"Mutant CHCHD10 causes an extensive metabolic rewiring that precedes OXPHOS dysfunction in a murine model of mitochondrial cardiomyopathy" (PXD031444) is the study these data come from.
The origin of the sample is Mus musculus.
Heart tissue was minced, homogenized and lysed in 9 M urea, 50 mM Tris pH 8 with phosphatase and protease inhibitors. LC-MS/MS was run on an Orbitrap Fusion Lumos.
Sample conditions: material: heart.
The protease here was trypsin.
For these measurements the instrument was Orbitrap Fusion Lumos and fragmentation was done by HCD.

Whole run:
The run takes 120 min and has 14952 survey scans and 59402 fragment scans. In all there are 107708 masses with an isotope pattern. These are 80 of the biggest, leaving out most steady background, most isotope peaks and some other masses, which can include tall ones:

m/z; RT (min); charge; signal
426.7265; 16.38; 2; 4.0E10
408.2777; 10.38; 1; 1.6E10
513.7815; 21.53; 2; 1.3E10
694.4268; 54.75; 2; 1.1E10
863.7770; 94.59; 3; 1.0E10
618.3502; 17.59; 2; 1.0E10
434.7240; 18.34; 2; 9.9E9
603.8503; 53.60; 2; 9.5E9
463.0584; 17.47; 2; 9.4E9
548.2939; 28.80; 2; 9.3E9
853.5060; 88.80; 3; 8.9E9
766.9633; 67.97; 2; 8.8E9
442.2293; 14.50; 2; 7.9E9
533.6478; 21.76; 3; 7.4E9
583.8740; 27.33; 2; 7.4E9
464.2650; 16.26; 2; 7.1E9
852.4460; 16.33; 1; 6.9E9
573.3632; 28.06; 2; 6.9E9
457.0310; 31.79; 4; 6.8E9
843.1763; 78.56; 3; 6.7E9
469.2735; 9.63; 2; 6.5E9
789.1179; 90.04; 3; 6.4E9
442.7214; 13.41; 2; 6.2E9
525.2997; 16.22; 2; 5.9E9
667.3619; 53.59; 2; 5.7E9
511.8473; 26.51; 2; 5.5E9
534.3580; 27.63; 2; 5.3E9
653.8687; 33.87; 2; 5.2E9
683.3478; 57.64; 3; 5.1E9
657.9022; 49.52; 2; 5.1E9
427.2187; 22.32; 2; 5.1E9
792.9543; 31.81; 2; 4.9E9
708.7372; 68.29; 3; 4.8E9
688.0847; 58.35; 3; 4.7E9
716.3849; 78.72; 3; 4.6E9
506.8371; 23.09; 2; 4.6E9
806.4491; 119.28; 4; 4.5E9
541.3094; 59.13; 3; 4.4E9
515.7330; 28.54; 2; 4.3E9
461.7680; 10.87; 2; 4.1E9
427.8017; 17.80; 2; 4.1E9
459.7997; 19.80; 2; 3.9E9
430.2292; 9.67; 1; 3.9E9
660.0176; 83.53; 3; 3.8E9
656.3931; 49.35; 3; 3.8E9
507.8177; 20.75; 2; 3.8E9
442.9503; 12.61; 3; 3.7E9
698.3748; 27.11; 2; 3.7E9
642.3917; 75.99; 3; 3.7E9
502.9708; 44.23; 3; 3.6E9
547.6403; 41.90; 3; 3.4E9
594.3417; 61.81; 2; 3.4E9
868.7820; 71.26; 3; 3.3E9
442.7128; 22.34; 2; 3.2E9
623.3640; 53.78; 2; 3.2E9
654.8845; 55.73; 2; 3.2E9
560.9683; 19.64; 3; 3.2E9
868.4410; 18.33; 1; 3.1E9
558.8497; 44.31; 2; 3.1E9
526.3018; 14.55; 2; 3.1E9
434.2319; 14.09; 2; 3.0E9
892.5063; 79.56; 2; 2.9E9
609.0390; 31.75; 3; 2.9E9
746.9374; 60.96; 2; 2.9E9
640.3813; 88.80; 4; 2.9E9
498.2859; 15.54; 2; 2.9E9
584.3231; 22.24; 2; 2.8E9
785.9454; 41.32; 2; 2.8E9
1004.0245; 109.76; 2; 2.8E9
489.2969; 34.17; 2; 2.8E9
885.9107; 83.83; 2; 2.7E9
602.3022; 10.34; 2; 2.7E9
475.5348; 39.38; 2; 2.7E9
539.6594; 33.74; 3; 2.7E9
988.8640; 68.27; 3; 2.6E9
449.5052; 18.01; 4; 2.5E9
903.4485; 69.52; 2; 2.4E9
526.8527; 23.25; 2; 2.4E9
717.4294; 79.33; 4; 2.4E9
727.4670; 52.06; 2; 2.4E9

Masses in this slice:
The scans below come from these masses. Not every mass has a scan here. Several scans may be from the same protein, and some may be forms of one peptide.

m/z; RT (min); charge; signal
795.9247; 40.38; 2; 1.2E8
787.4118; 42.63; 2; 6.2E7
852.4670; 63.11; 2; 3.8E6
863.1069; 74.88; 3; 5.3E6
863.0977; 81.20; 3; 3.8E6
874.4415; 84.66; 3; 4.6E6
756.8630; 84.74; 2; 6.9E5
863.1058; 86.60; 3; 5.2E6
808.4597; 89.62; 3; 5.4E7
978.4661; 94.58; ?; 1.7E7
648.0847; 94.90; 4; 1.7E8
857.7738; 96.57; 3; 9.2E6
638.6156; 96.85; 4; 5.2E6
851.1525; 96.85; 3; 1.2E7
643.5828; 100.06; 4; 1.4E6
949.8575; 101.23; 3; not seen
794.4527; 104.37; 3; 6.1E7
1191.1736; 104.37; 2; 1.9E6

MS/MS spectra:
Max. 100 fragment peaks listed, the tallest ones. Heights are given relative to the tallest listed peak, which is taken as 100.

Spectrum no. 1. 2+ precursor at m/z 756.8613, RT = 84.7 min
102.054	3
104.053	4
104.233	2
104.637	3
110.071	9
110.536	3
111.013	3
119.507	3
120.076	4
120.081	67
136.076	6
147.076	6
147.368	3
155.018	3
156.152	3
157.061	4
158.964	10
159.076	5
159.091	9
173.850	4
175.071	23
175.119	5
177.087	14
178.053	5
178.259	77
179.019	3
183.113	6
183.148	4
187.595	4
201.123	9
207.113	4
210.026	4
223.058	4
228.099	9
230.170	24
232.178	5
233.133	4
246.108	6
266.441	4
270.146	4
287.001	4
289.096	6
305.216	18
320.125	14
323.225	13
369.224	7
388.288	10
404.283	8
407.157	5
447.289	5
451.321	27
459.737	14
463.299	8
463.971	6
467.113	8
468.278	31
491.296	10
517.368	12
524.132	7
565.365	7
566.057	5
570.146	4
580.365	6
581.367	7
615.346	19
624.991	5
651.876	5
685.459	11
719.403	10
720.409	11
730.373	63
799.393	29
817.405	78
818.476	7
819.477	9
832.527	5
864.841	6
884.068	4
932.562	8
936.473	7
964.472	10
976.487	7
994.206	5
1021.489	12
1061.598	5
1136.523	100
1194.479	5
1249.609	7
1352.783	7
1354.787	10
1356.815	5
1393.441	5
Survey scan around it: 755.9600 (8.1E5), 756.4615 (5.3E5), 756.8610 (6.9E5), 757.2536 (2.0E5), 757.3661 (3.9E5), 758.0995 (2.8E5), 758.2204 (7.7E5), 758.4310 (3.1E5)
Rank 1: [TMTpro]-YFDSFGDLSSA
Match confidence: almost certain, 99%
What each peak is:
| m/z | ion |
|---|---|
| 120.08 | immonium F |
| 136.08 | immonium Y |
| 147.08 | SS-CO internal |
| 157.06 | SS-H2O internal |
| 159.08 | y2-H2O |
| 175.07 | SS internal |
| 177.09 | y2 |
| 183.11 | LS-H2O internal |
| 201.12 | LS internal |
| 246.11 | y3-H2O |
| 305.22 | cleaved tag |
| 320.13 | FGD internal |
| 407.16 | DSFG internal |
| 468.28 | b1 |
| 615.35 | b2 |
| 730.37 | b3 |
| 799.39 | b4-H2O |
| 817.41 | b4 |
| 936.47 | a5 |
| 964.47 | b5 |
| 1021.49 | b6 |
| 1136.52 | b7 |
| 1249.61 | b8 |

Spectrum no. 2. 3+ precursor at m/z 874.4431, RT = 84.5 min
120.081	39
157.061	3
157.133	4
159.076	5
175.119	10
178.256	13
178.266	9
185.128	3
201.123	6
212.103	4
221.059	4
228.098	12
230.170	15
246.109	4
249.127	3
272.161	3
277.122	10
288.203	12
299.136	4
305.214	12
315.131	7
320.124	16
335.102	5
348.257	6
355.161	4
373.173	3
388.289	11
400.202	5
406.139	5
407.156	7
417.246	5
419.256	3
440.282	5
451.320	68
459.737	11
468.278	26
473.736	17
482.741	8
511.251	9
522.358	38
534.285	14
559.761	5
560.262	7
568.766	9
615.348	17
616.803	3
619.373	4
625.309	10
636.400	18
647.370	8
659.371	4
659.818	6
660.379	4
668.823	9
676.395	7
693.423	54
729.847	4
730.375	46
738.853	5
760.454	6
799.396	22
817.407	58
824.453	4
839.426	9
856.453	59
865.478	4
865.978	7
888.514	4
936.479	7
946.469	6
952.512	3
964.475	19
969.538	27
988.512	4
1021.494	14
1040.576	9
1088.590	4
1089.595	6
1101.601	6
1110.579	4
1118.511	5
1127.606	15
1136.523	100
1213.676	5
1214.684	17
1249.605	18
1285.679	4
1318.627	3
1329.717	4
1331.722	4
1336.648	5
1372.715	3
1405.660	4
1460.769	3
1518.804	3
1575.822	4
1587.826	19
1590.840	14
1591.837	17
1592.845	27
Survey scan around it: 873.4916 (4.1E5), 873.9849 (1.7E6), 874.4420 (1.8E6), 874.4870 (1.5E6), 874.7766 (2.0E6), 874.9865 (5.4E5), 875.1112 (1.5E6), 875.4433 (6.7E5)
Relative to scan 1, the neutral mass is about 1108.60 Da heavier. The peaks in common include scan 1's b1, b2, b3, b4, b5, b6, b7 and b8. Moved by the same mass: scan 1's y2 to 1285.68 (y10 here).
Rank 1: [TMTpro]-YFDSFGDLSSASAIM[Dioxidation]GNAK[TMTpro]
Match confidence: highly likely, 90%
What each peak is:
| m/z | ion |
|---|---|
| 120.08 | immonium F |
| 157.13 | AI-CO internal |
| 159.08 | SA internal |
| 185.13 | AI internal |
| 201.12 | LS internal |
| 221.06 | M[Dioxidation]G internal |
| 228.10 | SSA-H2O internal |
| 246.11 | SSA internal |
| 249.13 | IM[Dioxidation]-CO internal |
| 272.16 | SAI internal |
| 277.12 | IM[Dioxidation] internal |
| 305.21 | cleaved tag |
| 320.12 | FGD internal |
| 335.10 | M[Dioxidation]GN internal |
| 373.17 | GDLS internal |
| 406.14 | M[Dioxidation]GNA internal |
| 407.16 | DSFG internal |
| 440.28 | a1 |
| 451.32 | y1 |
| 468.28 | b1 |
| 522.36 | y2 |
| 615.35 | b2 |
| 619.37 | y3-NH3 |
| 636.40 | y3 |
| 676.40 | y4-NH3 |
| 693.42 | y4 |
| 730.38 | b3 |
| 799.40 | b4-H2O |
| 817.41 | b4 |
| 839.43 | y5-NH3 |
| 856.45 | y5 |
| 936.48 | a5 |
| 946.47 | y16++ |
| 952.51 | y6-NH3 |
| 964.48 | b5 |
| 969.54 | y6 |
| 1021.49 | b6 |
| 1040.58 | y7 |
| 1110.58 | y8-NH3 |
| 1118.51 | b7-H2O |
| 1127.61 | y8 |
| 1136.52 | b7 |
| 1249.61 | b8 |
| 1285.68 | y10 |
| 1318.63 | b9-H2O |
| 1336.65 | b9 |
| 1372.72 | y11 |
| 1405.66 | b10-H2O |

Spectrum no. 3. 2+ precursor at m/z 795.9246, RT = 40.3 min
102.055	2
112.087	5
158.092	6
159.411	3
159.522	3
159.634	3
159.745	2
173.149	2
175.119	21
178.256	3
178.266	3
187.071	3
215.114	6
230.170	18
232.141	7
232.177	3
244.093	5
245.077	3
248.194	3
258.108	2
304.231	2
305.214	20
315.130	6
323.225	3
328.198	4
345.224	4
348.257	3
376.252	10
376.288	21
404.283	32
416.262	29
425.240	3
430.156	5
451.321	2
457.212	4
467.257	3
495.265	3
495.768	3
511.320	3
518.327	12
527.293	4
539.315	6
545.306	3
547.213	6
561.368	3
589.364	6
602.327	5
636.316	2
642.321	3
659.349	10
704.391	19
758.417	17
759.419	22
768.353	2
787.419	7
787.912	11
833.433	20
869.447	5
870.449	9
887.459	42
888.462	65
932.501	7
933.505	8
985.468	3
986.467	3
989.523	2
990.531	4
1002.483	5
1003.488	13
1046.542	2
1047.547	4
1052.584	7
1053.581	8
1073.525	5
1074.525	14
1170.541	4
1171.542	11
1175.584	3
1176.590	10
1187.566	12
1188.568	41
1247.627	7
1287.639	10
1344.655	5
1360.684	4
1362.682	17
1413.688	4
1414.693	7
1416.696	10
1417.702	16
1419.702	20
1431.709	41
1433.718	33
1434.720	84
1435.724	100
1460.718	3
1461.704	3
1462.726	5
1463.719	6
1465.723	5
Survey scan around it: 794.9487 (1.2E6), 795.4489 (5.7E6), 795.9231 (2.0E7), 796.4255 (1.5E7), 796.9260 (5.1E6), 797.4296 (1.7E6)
Rank 1: [TMTpro]-VNADEVGGEALGR
Match confidence: almost certain, 99%
What each peak is:
| m/z | ion |
|---|---|
| 102.06 | immonium E |
| 112.09 | immonium R-NH3 |
| 158.09 | y1-NH3 |
| 175.12 | y1 |
| 215.11 | y2-NH3 |
| 232.14 | y2 |
| 244.09 | GGE internal |
| 258.11 | GEA internal |
| 305.21 | cleaved tag |
| 315.13 | GGEA internal |
| 328.20 | y3-NH3 |
| 345.22 | y3 |
| 376.29 | a1 |
| 404.28 | b1 |
| 416.26 | y4 |
| 430.16 | NADE internal |
| 518.33 | b2 |
| 527.29 | y5-H2O |
| 545.31 | y5 |
| 561.37 | a3 |
| 589.36 | b3 |
| 602.33 | y6 |
| 642.32 | y7-NH3 |
| 659.35 | y7 |
| 704.39 | b4 |
| 758.42 | y8 |
| 833.43 | b5 |
| 869.45 | y9-H2O |
| 887.46 | y9 |
| 932.50 | b6 |
| 933.51 | b6 isotope |
| 985.47 | y10-NH3 |
| 989.52 | b7 |
| 1002.48 | y10 |
| 1046.54 | b8 |
| 1073.53 | y11 |
| 1170.54 | y12-NH3 |
| 1175.58 | b9 |
| 1187.57 | y12 |

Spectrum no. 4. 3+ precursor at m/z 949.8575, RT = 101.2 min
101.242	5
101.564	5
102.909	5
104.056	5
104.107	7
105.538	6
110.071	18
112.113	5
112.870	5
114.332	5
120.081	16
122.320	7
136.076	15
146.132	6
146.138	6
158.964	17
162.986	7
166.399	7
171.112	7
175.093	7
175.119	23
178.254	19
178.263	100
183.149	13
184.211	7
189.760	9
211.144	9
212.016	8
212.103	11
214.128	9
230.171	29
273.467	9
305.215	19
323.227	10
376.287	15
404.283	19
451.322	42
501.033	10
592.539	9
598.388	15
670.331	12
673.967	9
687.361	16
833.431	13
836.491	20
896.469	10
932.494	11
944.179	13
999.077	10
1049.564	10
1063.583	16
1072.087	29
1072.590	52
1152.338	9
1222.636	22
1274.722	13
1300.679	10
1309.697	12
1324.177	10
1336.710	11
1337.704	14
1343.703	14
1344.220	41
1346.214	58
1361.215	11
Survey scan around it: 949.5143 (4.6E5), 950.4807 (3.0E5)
Rank 1: [TMTpro]-VNADEVGGEALGRLLVVYPWTQR isolated at M+1
Match confidence: highly likely, 90%
What each peak is:
| m/z | ion |
|---|---|
| 136.08 | immonium Y |
| 175.12 | y1 |
| 305.22 | cleaved tag |
| 376.29 | a1 |
| 404.28 | b1 |
| 670.33 | y5-NH3 |
| 687.36 | y5 |
| 833.43 | b5 |
| 836.49 | y14++ |
| 932.49 | b6 |
| 999.08 | b17++ |
| 1063.58 | y19-NH3++ |
| 1072.09 | y19++ |
| 1072.59 | y19++ isotope |
| 1274.72 | y10 |
| 1336.71 | b22++ |

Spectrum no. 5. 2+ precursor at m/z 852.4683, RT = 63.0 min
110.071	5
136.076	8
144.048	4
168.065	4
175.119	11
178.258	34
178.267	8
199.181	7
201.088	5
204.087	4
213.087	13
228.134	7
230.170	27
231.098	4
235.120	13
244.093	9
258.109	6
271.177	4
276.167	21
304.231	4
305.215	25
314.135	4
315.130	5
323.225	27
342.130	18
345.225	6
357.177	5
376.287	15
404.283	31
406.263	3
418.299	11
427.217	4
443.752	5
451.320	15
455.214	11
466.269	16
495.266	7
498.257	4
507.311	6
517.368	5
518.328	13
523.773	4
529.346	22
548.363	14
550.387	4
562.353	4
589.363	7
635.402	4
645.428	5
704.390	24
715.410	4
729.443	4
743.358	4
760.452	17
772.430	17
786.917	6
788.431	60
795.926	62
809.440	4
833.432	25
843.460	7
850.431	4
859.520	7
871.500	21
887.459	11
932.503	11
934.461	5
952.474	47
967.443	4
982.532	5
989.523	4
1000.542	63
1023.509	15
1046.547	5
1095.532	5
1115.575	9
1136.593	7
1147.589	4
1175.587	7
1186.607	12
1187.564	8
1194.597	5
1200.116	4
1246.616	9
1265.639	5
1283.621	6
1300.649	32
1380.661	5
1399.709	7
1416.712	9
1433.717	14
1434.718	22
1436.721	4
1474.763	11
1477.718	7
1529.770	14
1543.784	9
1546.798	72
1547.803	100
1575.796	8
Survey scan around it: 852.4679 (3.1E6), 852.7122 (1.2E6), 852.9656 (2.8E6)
Relative to scan 3, the neutral mass is about 113.09 Da heavier. Recurring here: that scan's b2, b3, b4, b5, b6, b7, b8 and b9. Moved by the same mass: scan 3's y2 to 345.23 (y3 here), y4 to 529.35 (y5 here), y6 to 715.41 (y7 here), y7 to 772.43 (y8 here), y8 to 871.50 (y9 here).
Rank 1: [TMTpro]-VNADEVGGEALGRL
Match confidence: almost certain, 99%
What each peak is:
| m/z | ion |
|---|---|
| 244.09 | GGE internal |
| 258.11 | GEA internal |
| 271.18 | y2-NH3 |
| 305.22 | cleaved tag |
| 315.13 | GGEA internal |
| 345.23 | y3 |
| 376.29 | a1 |
| 404.28 | b1 |
| 518.33 | b2 |
| 529.35 | y5 |
| 589.36 | b3 |
| 704.39 | b4 |
| 715.41 | y7 |
| 772.43 | y8 |
| 786.92 | b13++ |
| 833.43 | b5 |
| 843.46 | prec-H2O++ |
| 871.50 | y9 |
| 932.50 | b6 |
| 982.53 | y10-H2O |
| 989.52 | b7 |
| 1000.54 | y10 |
| 1046.55 | b8 |
| 1115.58 | y11 |
| 1147.59 | a9 |
| 1175.59 | b9 |
| 1186.61 | y12 |
| 1246.62 | b10 |
| 1283.62 | y13-NH3 |
| 1300.65 | y13 |
| 1399.71 | b12-NH3 |

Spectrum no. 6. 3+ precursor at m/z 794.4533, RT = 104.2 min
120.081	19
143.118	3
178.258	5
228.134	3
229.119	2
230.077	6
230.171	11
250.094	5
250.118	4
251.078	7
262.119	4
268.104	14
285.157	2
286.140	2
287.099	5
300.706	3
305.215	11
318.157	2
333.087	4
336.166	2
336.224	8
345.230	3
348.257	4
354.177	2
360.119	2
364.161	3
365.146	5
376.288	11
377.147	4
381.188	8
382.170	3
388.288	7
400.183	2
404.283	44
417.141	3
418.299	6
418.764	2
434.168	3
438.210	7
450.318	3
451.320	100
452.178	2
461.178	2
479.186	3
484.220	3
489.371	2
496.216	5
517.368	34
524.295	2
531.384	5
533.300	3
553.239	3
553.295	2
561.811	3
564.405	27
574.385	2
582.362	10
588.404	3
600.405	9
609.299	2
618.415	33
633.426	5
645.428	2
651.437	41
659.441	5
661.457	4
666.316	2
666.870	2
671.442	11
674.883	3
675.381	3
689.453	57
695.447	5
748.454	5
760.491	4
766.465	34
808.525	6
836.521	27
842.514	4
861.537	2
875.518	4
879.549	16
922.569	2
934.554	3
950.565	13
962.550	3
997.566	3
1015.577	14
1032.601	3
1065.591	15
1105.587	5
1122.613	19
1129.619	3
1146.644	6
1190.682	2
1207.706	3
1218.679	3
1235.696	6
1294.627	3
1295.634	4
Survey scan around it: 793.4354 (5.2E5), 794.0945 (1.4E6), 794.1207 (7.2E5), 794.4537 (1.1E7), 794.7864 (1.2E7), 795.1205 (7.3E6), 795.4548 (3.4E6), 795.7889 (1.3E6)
Rank 1: [TMTpro]-VITAFNEGLN[Deamidated]HLDSLK[TMTpro] isolated at M+1
Match confidence: highly likely, 85%
Also possible: [TMTpro]-VITAFNEGLNHLDSLK[TMTpro] isolated at M+2, less likely, 5%
What each peak is under the best match:
| m/z | ion |
|---|---|
| 120.08 | immonium F |
| 229.12 | LN[Deamidated] internal |
| 262.12 | FN internal |
| 286.14 | GLN[Deamidated] internal |
| 305.22 | cleaved tag |
| 376.29 | a1 |
| 404.28 | b1 |
| 451.32 | y1 |
| 489.37 | a2 |
| 517.37 | b2 |
| 564.41 | y2 |
| 600.41 | b3-H2O |
| 618.42 | b3 |
| 633.43 | y3-H2O |
| 651.44 | y3 |
| 661.46 | a4 |
| 671.44 | b4-H2O |
| 689.45 | b4 |
| 748.45 | y4-H2O |
| 766.47 | y4 |
| 808.53 | a5 |
| 836.52 | b5 |
| 861.54 | y5-H2O |
| 879.55 | y5 |
| 922.57 | a6 |
| 950.57 | b6 |
| 1190.68 | prec++ |

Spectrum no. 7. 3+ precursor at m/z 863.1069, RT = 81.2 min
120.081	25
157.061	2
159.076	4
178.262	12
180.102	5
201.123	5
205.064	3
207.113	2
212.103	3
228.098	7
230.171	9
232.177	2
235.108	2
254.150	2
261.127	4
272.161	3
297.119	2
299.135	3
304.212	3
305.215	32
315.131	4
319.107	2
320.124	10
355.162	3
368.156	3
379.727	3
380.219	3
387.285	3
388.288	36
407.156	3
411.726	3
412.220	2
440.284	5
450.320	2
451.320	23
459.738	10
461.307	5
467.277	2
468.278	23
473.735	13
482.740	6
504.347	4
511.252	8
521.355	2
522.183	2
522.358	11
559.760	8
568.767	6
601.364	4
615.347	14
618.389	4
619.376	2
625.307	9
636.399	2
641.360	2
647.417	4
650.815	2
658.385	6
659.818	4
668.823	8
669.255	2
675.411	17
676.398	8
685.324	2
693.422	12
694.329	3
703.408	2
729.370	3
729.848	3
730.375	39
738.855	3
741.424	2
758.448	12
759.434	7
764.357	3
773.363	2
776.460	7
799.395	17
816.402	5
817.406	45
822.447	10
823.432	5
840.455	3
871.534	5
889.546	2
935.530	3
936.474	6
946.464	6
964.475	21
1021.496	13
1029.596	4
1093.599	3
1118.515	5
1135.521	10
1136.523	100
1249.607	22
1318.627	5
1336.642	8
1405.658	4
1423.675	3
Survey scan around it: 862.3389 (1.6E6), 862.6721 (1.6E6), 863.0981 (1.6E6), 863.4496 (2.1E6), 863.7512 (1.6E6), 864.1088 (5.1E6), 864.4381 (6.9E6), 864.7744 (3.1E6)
Rank 1: unassigned

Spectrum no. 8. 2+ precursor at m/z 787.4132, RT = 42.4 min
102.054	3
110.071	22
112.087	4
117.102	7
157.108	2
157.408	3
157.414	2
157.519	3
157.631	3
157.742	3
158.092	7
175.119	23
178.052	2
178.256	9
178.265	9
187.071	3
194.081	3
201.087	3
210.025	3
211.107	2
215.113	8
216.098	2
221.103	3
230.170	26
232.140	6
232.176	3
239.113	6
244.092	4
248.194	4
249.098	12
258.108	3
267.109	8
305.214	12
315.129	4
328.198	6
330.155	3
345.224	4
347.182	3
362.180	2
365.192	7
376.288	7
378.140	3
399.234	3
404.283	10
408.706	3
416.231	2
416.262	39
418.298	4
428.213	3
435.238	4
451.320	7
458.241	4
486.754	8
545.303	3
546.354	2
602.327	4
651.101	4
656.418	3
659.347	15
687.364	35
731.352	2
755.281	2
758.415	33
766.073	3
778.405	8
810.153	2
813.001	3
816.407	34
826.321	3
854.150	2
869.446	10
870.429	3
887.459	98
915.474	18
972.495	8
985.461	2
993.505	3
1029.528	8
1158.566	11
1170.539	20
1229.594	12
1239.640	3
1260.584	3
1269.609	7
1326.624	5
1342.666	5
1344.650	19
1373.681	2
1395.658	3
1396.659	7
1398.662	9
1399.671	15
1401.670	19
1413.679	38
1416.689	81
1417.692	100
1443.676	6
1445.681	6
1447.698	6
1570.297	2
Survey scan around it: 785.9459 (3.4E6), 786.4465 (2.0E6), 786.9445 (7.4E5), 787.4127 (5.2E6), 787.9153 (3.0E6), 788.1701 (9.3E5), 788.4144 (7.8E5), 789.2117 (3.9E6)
Compared with scan 3, the neutral mass is about 17.02 Da lighter. Recurring here: scan 3's y2, y3, y4, y5, y6, y7, y8 and y9. Moved by the same mass: that scan's b4 to 687.36, b5 to 816.41, b6 to 915.47, b7 to 972.50, b9 to 1158.57.
Rank 1: [TMTpro]-VN[Ammonia-loss]ADEVGGEALGR
Match confidence: more likely than not, 70%
What each peak is:
| m/z | ion |
|---|---|
| 102.05 | immonium E |
| 112.09 | immonium R-NH3 |
| 157.11 | y1-H2O |
| 158.09 | y1-NH3 |
| 175.12 | y1 |
| 187.07 | AD internal |
| 201.09 | EA internal |
| 215.11 | y2-NH3 |
| 232.14 | y2 |
| 244.09 | GGE internal |
| 258.11 | GEA internal |
| 305.21 | cleaved tag |
| 315.13 | GGEA internal |
| 328.20 | y3-NH3 |
| 345.22 | y3 |
| 376.29 | a1 |
| 399.23 | y4-NH3 |
| 404.28 | b1 |
| 416.26 | y4 |
| 545.30 | y5 |
| 602.33 | y6 |
| 659.35 | y7 |
| 687.36 | b4 |
| 758.42 | y8 |
| 778.41 | prec-H2O++ |
| 816.41 | b5 |
| 869.45 | y9-H2O |
| 870.43 | y9-NH3 |
| 887.46 | y9 |
| 915.47 | b6 |
| 972.50 | b7 |
| 985.46 | y10-NH3 |
| 1158.57 | b9 |
| 1170.54 | y12 |
| 1229.59 | b10 |

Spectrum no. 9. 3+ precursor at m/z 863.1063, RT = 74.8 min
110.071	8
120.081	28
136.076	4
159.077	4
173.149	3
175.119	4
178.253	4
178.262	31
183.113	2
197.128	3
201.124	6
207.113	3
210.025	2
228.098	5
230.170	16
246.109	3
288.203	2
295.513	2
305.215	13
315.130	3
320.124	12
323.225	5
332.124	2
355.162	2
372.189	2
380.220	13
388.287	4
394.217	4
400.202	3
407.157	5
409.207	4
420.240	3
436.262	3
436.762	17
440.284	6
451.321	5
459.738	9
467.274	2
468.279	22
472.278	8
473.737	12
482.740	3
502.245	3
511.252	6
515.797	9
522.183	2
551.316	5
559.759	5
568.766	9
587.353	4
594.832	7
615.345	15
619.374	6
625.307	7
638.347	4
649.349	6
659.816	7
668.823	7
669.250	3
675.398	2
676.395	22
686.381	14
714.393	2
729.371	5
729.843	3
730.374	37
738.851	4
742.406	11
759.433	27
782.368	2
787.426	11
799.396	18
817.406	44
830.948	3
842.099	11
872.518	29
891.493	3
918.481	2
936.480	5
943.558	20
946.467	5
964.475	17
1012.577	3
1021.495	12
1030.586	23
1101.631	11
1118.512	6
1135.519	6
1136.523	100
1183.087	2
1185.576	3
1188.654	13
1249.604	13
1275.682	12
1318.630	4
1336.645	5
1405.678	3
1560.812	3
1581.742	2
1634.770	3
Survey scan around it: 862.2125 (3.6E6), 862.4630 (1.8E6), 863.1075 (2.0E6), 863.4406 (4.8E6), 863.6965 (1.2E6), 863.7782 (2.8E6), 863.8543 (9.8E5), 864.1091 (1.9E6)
Rank 1: no reliable match

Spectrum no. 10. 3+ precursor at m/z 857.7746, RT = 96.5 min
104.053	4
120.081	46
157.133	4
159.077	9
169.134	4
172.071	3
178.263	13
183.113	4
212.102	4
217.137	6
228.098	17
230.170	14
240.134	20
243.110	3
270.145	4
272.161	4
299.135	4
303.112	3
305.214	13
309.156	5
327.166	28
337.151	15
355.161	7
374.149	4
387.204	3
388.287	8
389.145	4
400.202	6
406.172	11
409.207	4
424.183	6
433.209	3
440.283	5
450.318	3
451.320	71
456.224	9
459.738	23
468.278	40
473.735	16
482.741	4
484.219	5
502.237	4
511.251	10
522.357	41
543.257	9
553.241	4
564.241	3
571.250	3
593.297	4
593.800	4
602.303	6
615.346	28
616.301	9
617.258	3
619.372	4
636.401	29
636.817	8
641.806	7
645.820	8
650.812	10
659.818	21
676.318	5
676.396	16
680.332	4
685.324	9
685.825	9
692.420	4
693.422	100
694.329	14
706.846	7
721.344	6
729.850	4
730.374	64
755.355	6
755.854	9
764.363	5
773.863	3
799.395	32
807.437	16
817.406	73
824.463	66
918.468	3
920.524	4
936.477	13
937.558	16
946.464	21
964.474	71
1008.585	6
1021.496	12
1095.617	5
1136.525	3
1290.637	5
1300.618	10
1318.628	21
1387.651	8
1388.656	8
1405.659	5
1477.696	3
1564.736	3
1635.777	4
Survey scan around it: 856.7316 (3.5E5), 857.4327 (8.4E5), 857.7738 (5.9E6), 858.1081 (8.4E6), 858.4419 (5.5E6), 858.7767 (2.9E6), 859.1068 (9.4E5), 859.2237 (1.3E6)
Rank 1: [TMTpro]-YFDSFGD[Dehydrated]LSSASAIMGNAK[TMTpro]
Match confidence: about even, 40%
Also possible: [TMTpro]-YFDSFGDLS[Dehydrated]SASAIMGNAK[TMTpro], about even, 40%
What each peak is under the best match:
| m/z | ion |
|---|---|
| 104.05 | immonium M |
| 120.08 | immonium F |
| 159.08 | SA internal |
| 172.07 | GN internal |
| 243.11 | GNA internal |
| 272.16 | SAI internal |
| 303.11 | MGN internal |
| 305.21 | cleaved tag |
| 355.16 | GD[Dehydrated]LS internal |
| 374.15 | MGNA internal |
| 389.15 | SFGD[Dehydrated] internal |
| 440.28 | a1 |
| 451.32 | y1 |
| 468.28 | b1 |
| 522.36 | y2 |
| 615.35 | b2 |
| 619.37 | y3-NH3 |
| 636.40 | y3 |
| 676.40 | y4-NH3 |
| 693.42 | y4 |
| 730.37 | b3 |
| 799.40 | b4-H2O |
| 807.44 | y5-NH3 |
| 817.41 | b4 |
| 824.46 | y5 |
| 920.52 | y6-NH3 |
| 936.48 | a5 |
| 946.46 | b5-H2O |
| 964.47 | b5 |
| 1008.59 | y7 |
| 1021.50 | b6 |
| 1095.62 | y8 |
| 1290.64 | a9 |
| 1300.62 | b9-H2O |
| 1318.63 | b9 |
| 1387.65 | b10-H2O |
| 1388.66 | b10-H2O isotope |
| 1405.66 | b10 |

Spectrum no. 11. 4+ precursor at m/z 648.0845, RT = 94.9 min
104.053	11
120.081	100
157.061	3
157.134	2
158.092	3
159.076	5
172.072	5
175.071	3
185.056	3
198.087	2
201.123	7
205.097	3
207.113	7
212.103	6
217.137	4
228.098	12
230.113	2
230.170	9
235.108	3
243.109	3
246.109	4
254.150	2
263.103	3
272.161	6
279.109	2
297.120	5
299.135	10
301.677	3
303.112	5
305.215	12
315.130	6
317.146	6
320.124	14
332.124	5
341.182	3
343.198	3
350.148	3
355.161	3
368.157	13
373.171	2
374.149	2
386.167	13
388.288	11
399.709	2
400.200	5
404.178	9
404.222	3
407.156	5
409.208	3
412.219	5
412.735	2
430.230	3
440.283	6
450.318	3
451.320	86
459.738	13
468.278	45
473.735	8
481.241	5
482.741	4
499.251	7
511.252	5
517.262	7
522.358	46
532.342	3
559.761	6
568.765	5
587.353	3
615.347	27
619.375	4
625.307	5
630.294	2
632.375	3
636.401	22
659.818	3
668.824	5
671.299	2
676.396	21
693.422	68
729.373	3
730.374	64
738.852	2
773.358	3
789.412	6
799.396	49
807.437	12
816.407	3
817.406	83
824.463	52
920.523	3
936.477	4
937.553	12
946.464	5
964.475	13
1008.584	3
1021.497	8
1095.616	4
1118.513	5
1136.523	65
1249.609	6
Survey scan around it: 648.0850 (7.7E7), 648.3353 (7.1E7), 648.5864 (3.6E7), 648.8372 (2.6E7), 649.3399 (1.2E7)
Relative to scan 2, the neutral mass is about 32.00 Da lighter. Recurring here: scan 2's b5, b6, b7, b8, y1, y2, y3 and y4. Shifted by that mass: scan 2's y5 to 824.46, y6 to 937.55, y7 to 1008.58, y8 to 1095.62.
Rank 1: [TMTpro]-YFDSFGDLSSASAIMGNAK[TMTpro]
Match confidence: almost certain, 99%
What each peak is:
| m/z | ion |
|---|---|
| 104.05 | immonium M |
| 120.08 | immonium F |
| 157.06 | SS-H2O internal |
| 159.08 | SA internal |
| 172.07 | GN internal |
| 175.07 | SS internal |
| 201.12 | LS internal |
| 205.10 | FG internal |
| 207.11 | SF-CO internal |
| 212.10 | ASA-H2O internal |
| 228.10 | SSA-H2O internal |
| 230.11 | ASA internal |
| 235.11 | SF internal |
| 243.11 | GNA internal |
| 246.11 | SSA internal |
| 254.15 | SAI-H2O internal |
| 263.10 | FD internal |
| 272.16 | SAI internal |
| 303.11 | MGN internal |
| 305.22 | cleaved tag |
| 317.15 | SASA internal |
| 320.12 | FGD internal |
| 343.20 | ASAI internal |
| 373.17 | GDLS internal |
| 374.15 | MGNA internal |
| 404.22 | y5-NH3++ |
| 407.16 | DSFG internal |
| 412.74 | y5++ |
| 440.28 | a1 |
| 451.32 | y1 |
| 468.28 | b1 |
| 522.36 | y2 |
| 587.35 | a2 |
| 615.35 | b2 |
| 619.38 | y3-NH3 |
| 636.40 | y3 |
| 676.40 | y4-NH3 |
| 693.42 | y4 |
| 730.37 | b3 |
| 789.41 | a4 |
| 799.40 | b4-H2O |
| 807.44 | y5-NH3 |
| 817.41 | b4 |
| 824.46 | y5 |
| 920.52 | y6-NH3 |
| 936.48 | a5 |
| 937.55 | y6 |
| 946.46 | b5-H2O |
| 964.48 | b5 |
| 1008.58 | y7 |
| 1021.50 | b6 |
| 1095.62 | y8 |
| 1118.51 | b7-H2O |
| 1136.52 | b7 |
| 1249.61 | b8 |

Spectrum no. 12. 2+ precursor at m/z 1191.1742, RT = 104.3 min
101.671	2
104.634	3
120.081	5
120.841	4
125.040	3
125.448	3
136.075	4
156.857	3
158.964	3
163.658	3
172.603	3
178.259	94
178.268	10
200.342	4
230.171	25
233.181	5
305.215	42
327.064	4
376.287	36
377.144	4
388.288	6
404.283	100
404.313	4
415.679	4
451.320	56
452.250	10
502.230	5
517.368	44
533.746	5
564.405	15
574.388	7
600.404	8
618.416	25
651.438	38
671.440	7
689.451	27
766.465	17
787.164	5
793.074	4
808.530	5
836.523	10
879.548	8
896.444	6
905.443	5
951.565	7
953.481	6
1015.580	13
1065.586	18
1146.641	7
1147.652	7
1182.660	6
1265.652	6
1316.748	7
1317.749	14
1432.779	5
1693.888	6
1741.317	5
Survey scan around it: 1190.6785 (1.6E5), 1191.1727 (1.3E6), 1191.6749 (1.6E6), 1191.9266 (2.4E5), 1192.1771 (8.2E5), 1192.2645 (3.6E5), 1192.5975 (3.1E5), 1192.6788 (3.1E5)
Rank 1: [TMTpro]-VITAFNEGLN[Deamidated]HLDSLK[TMTpro] isolated at M+1
Match confidence: about even, 50%
Also possible: [TMTpro]-VITAFN[Deamidated]EGLNHLDSLK[TMTpro] isolated at M+1, less likely, 30%; [TMTpro]-VITAFNEGLNHLDSLK[TMTpro] isolated at M+2, less likely, 5%
What each peak is under the best match:
| m/z | ion |
|---|---|
| 120.08 | immonium F |
| 305.22 | cleaved tag |
| 376.29 | a1 |
| 404.28 | b1 |
| 451.32 | y1 |
| 517.37 | b2 |
| 564.41 | y2 |
| 600.40 | b3-H2O |
| 618.42 | b3 |
| 651.44 | y3 |
| 671.44 | b4-H2O |
| 689.45 | b4 |
| 766.47 | y4 |
| 808.53 | a5 |
| 836.52 | b5 |
| 879.55 | y5 |

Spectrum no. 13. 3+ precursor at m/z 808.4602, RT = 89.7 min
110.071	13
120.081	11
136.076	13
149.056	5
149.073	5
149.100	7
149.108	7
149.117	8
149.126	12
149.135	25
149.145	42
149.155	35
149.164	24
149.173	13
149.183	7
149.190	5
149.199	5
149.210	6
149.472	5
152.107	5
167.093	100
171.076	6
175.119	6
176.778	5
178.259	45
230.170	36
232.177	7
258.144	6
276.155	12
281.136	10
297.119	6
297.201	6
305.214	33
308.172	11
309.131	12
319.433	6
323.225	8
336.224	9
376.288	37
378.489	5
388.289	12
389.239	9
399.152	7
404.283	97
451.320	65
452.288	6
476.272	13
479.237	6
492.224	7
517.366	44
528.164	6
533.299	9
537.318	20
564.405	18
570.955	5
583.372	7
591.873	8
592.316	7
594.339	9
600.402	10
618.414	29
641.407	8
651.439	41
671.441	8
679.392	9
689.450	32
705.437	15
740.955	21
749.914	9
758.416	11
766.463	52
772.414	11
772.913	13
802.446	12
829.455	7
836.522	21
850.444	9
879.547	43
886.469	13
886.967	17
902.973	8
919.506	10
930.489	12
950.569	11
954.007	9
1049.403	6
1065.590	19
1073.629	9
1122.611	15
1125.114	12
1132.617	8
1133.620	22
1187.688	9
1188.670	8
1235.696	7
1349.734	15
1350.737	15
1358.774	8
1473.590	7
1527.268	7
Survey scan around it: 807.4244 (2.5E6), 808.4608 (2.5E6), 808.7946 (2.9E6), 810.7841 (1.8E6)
Rank 1: [TMTpro]-VITAFNDDLNHLDSLK[TMTpro]
Match confidence: highly likely, 90%
What each peak is:
| m/z | ion |
|---|---|
| 110.07 | immonium H |
| 120.08 | immonium F |
| 305.21 | cleaved tag |
| 376.29 | a1 |
| 404.28 | b1 |
| 451.32 | y1 |
| 517.37 | b2 |
| 564.41 | y2 |
| 600.40 | b3-H2O |
| 618.41 | b3 |
| 651.44 | y3 |
| 671.44 | b4-H2O |
| 689.45 | b4 |
| 766.46 | y4 |
| 772.91 | b11++ |
| 802.45 | prec-H2O+++ |
| 829.46 | b12++ |
| 836.52 | b5 |
| 879.55 | y5 |
| 886.97 | b13++ |
| 930.49 | b14++ |
| 950.57 | b6 |
| 954.01 | y14++ |
| 1065.59 | b7 |
| 1358.77 | y9 |

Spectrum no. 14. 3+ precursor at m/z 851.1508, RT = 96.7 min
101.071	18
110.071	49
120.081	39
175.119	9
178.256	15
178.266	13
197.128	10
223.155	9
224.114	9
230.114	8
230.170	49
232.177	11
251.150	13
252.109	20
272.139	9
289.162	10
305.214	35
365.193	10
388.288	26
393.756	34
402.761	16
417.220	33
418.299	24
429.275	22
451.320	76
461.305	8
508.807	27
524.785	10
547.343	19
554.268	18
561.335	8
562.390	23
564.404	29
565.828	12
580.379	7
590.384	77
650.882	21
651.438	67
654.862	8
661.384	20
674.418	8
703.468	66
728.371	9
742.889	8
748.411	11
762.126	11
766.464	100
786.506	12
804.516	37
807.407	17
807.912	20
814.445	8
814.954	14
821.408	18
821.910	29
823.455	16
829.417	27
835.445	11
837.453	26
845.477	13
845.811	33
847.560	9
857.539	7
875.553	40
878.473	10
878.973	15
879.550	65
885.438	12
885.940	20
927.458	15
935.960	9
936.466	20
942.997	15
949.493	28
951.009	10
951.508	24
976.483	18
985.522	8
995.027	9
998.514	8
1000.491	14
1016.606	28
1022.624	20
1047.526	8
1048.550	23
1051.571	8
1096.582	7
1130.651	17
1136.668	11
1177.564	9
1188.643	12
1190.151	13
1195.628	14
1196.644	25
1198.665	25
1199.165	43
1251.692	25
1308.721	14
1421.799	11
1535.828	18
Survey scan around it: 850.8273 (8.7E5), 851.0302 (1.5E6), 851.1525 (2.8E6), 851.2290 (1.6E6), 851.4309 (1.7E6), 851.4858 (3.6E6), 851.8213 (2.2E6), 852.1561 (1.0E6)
Against scan 13, the neutral mass is about 128.07 Da heavier. Recurring here: that scan's y1, y2, y3, y4 and y5. Shifted by that mass, divided by the ion's charge: that scan's b13++ to 951.01 (b14++ here).
Rank 1: K[TMTpro]VITAFNDDLNHLDSLK[TMTpro]
Match confidence: highly likely, 90%
What each peak is:
| m/z | ion |
|---|---|
| 110.07 | immonium H |
| 120.08 | immonium F |
| 305.21 | cleaved tag |
| 365.19 | LNH internal |
| 451.32 | y1 |
| 508.81 | y6++ |
| 564.40 | y2 |
| 565.83 | y7++ |
| 651.44 | y3 |
| 654.86 | b9++ |
| 766.46 | y4 |
| 845.48 | prec-NH3+++ |
| 845.81 | prec-NH3+++ isotope |
| 879.55 | y5 |
| 951.01 | b14++ |
| 985.52 | b15-H2O++ |
| 1016.61 | y6 |
| 1130.65 | y7 |
| 1308.72 | b9 |
| 1421.80 | b10 |
| 1535.83 | b11 |

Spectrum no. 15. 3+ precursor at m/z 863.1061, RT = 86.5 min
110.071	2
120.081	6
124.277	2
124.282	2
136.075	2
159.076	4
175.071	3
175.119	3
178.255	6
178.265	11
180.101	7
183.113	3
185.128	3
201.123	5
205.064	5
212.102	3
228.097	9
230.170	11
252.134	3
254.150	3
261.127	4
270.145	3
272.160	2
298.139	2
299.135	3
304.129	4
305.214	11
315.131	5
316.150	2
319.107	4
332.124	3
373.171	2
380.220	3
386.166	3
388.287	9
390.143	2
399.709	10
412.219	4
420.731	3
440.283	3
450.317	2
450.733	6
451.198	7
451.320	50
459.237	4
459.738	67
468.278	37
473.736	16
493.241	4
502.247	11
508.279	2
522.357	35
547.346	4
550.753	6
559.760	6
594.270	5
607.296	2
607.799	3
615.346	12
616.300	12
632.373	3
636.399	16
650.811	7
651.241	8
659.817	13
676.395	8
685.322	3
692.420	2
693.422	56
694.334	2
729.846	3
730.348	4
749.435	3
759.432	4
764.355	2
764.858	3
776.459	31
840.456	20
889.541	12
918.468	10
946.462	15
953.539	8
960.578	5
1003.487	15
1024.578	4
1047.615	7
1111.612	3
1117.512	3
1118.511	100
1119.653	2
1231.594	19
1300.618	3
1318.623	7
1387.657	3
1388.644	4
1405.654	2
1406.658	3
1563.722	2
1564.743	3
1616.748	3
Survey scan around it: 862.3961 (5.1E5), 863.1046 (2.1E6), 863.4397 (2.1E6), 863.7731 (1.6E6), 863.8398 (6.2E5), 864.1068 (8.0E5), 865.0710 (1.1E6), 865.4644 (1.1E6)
Relative to scan 11, this peptide measures about 2.01 Da lighter. The peaks in common include that scan's b1, b2, y1, y2, y3 and y4.
Rank 1: [TMTpro]-YFD[Dehydrated]SFGDLSSASAIM[Oxidation]GNAK[TMTpro]
Match confidence: about even, 55%
Also possible: [TMTpro]-YFDS[Dehydrated]FGDLSSASAIM[Oxidation]GNAK[TMTpro], less likely, 35%
What each peak is under the best match:
| m/z | ion |
|---|---|
| 120.08 | immonium F |
| 136.08 | immonium Y |
| 159.08 | SA internal |
| 175.07 | SS internal |
| 183.11 | LS-H2O internal |
| 185.13 | AI internal |
| 201.12 | LS internal |
| 205.06 | M[Oxidation]G internal |
| 254.15 | SAI-H2O internal |
| 261.13 | IM[Oxidation] internal |
| 272.16 | SAI internal |
| 298.14 | DLS-H2O internal |
| 305.21 | cleaved tag |
| 316.15 | DLS internal |
| 319.11 | M[Oxidation]GN internal |
| 332.12 | FD[Dehydrated]S internal |
| 373.17 | GDLS internal |
| 390.14 | M[Oxidation]GNA internal |
| 412.22 | y5-NH3++ |
| 420.73 | y5++ |
| 440.28 | a1 |
| 451.32 | y1 |
| 468.28 | b1 |
| 522.36 | y2 |
| 615.35 | b2 |
| 636.40 | y3 |
| 676.40 | y4-NH3 |
| 693.42 | y4 |
| 776.46 | y5-CH4SO |
| 840.46 | y5 |
| 889.54 | y6-CH4SO |
| 918.47 | a5 |
| 946.46 | b5 |
| 953.54 | y6 |
| 960.58 | y7-CH4SO |
| 1003.49 | b6 |
| 1024.58 | y7 |
| 1047.62 | y8-CH4SO |
| 1111.61 | y8 |
| 1118.51 | b7 |
| 1231.59 | b8 |
| 1300.62 | b9-H2O |
| 1318.62 | b9 |
| 1387.66 | b10-H2O |
| 1405.65 | b10 |
| 1406.66 | b10 isotope |
| 1563.72 | b12 |
| 1616.75 | b13-H2O |

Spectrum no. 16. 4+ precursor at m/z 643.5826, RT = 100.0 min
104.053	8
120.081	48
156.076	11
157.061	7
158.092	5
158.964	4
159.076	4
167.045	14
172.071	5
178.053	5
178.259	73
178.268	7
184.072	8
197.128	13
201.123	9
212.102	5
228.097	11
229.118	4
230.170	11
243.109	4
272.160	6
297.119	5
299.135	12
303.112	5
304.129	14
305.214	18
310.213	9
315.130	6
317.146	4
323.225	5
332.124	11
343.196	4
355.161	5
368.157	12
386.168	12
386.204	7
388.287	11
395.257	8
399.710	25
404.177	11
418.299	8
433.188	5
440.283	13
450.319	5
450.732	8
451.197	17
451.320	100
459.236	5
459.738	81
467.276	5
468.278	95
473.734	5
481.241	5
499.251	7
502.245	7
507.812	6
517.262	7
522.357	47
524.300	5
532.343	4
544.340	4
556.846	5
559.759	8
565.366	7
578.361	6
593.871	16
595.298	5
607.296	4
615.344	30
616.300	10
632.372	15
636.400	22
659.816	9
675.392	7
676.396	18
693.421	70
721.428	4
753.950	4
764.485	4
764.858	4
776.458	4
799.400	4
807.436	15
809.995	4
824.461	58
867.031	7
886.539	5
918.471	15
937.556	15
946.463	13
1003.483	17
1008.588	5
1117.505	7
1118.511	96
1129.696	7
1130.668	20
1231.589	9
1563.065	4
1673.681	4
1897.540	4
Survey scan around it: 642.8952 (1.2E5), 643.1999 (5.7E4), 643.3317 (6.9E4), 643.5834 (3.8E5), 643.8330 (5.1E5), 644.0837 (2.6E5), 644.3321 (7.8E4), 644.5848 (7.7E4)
Compared with scan 11, the neutral mass is about 18.01 Da lighter. Recurring here: scan 11's b1, b2, y1, y2, y3, y4, y5 and y7. Shifted by that mass: scan 11's b4 to 799.40, b5 to 946.46, b6 to 1003.48, b7 to 1118.51, b8 to 1231.59.
Rank 1: [TMTpro]-YFD[Dehydrated]SFGDLSSASAIMGNAK[TMTpro]
Match confidence: about even, 55%
Also possible: [TMTpro]-YFDS[Dehydrated]FGDLSSASAIMGNAK[TMTpro], less likely, 35%
What each peak is under the best match:
| m/z | ion |
|---|---|
| 104.05 | immonium M |
| 120.08 | immonium F |
| 159.08 | SA internal |
| 172.07 | GN internal |
| 201.12 | LS internal |
| 229.12 | DL internal |
| 243.11 | GNA internal |
| 272.16 | SAI internal |
| 303.11 | MGN internal |
| 305.21 | cleaved tag |
| 317.15 | SASA internal |
| 332.12 | FD[Dehydrated]S internal |
| 343.20 | ASAI internal |
| 440.28 | a1 |
| 451.32 | y1 |
| 468.28 | b1 |
| 522.36 | y2 |
| 615.34 | b2 |
| 636.40 | y3 |
| 676.40 | y4-NH3 |
| 693.42 | y4 |
| 799.40 | b4 |
| 807.44 | y5-NH3 |
| 824.46 | y5 |
| 918.47 | a5 |
| 946.46 | b5 |
| 1003.48 | b6 |
| 1008.59 | y7 |
| 1118.51 | b7 |
| 1231.59 | b8 |

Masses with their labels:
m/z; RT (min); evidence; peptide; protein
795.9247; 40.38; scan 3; [TMTpro]-VNADEVGGEALGR; Hbb-bs
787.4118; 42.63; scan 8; [TMTpro]-VN[Ammonia-loss]ADEVGGEALGR (uncertain); Hbb-bs, if the peptide is right
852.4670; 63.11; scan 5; [TMTpro]-VNADEVGGEALGRL; Hbb-bs
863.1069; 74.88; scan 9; unknown; -
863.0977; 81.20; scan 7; unknown; -
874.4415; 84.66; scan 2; [TMTpro]-YFDSFGDLSSASAIM[Dioxidation]GNAK[TMTpro]; Hbb-bs
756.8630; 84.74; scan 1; [TMTpro]-YFDSFGDLSSA; Hbb-bs (or a close relative)
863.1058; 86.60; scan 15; [TMTpro]-YFD[Dehydrated]SFGDLSSASAIM[Oxidation]GNAK[TMTpro] (site uncertain); Hbb-bs
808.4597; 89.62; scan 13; [TMTpro]-VITAFNDDLNHLDSLK[TMTpro]; a variant or close relative of Hbb-bs
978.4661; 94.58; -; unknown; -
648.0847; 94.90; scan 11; [TMTpro]-YFDSFGDLSSASAIMGNAK[TMTpro]; Hbb-bs
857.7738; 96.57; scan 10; [TMTpro]-YFDSFGD[Dehydrated]LSSASAIMGNAK[TMTpro] (only a guess); Hbb-bs, if the peptide is right
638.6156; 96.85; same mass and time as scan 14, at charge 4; K[TMTpro]VITAFNDDLNHLDSLK[TMTpro]; a variant or close relative of Hbb-bs
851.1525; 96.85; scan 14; K[TMTpro]VITAFNDDLNHLDSLK[TMTpro]; a variant or close relative of Hbb-bs
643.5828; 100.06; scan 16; [TMTpro]-YFD[Dehydrated]SFGDLSSASAIMGNAK[TMTpro] (site uncertain); Hbb-bs
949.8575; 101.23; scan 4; [TMTpro]-VNADEVGGEALGRLLVVYPWTQR isolated at M+1; Hbb-bs
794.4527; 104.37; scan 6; [TMTpro]-VITAFNEGLN[Deamidated]HLDSLK[TMTpro] isolated at M+1; a variant or close relative of Hbb-bs
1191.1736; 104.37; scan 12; [TMTpro]-VITAFNEGLN[Deamidated]HLDSLK[TMTpro] isolated at M+1 (uncertain); a variant or close relative of Hbb-bs

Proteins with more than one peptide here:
- Scans 1, 2, 3, 4, 5, 6, 11, 12, 13, 14, 15 and 16: 8 peptides of Beta-globin (Hbb-bs, A8DUK4) or of its close relatives. Scans 8 and 10 may belong here too.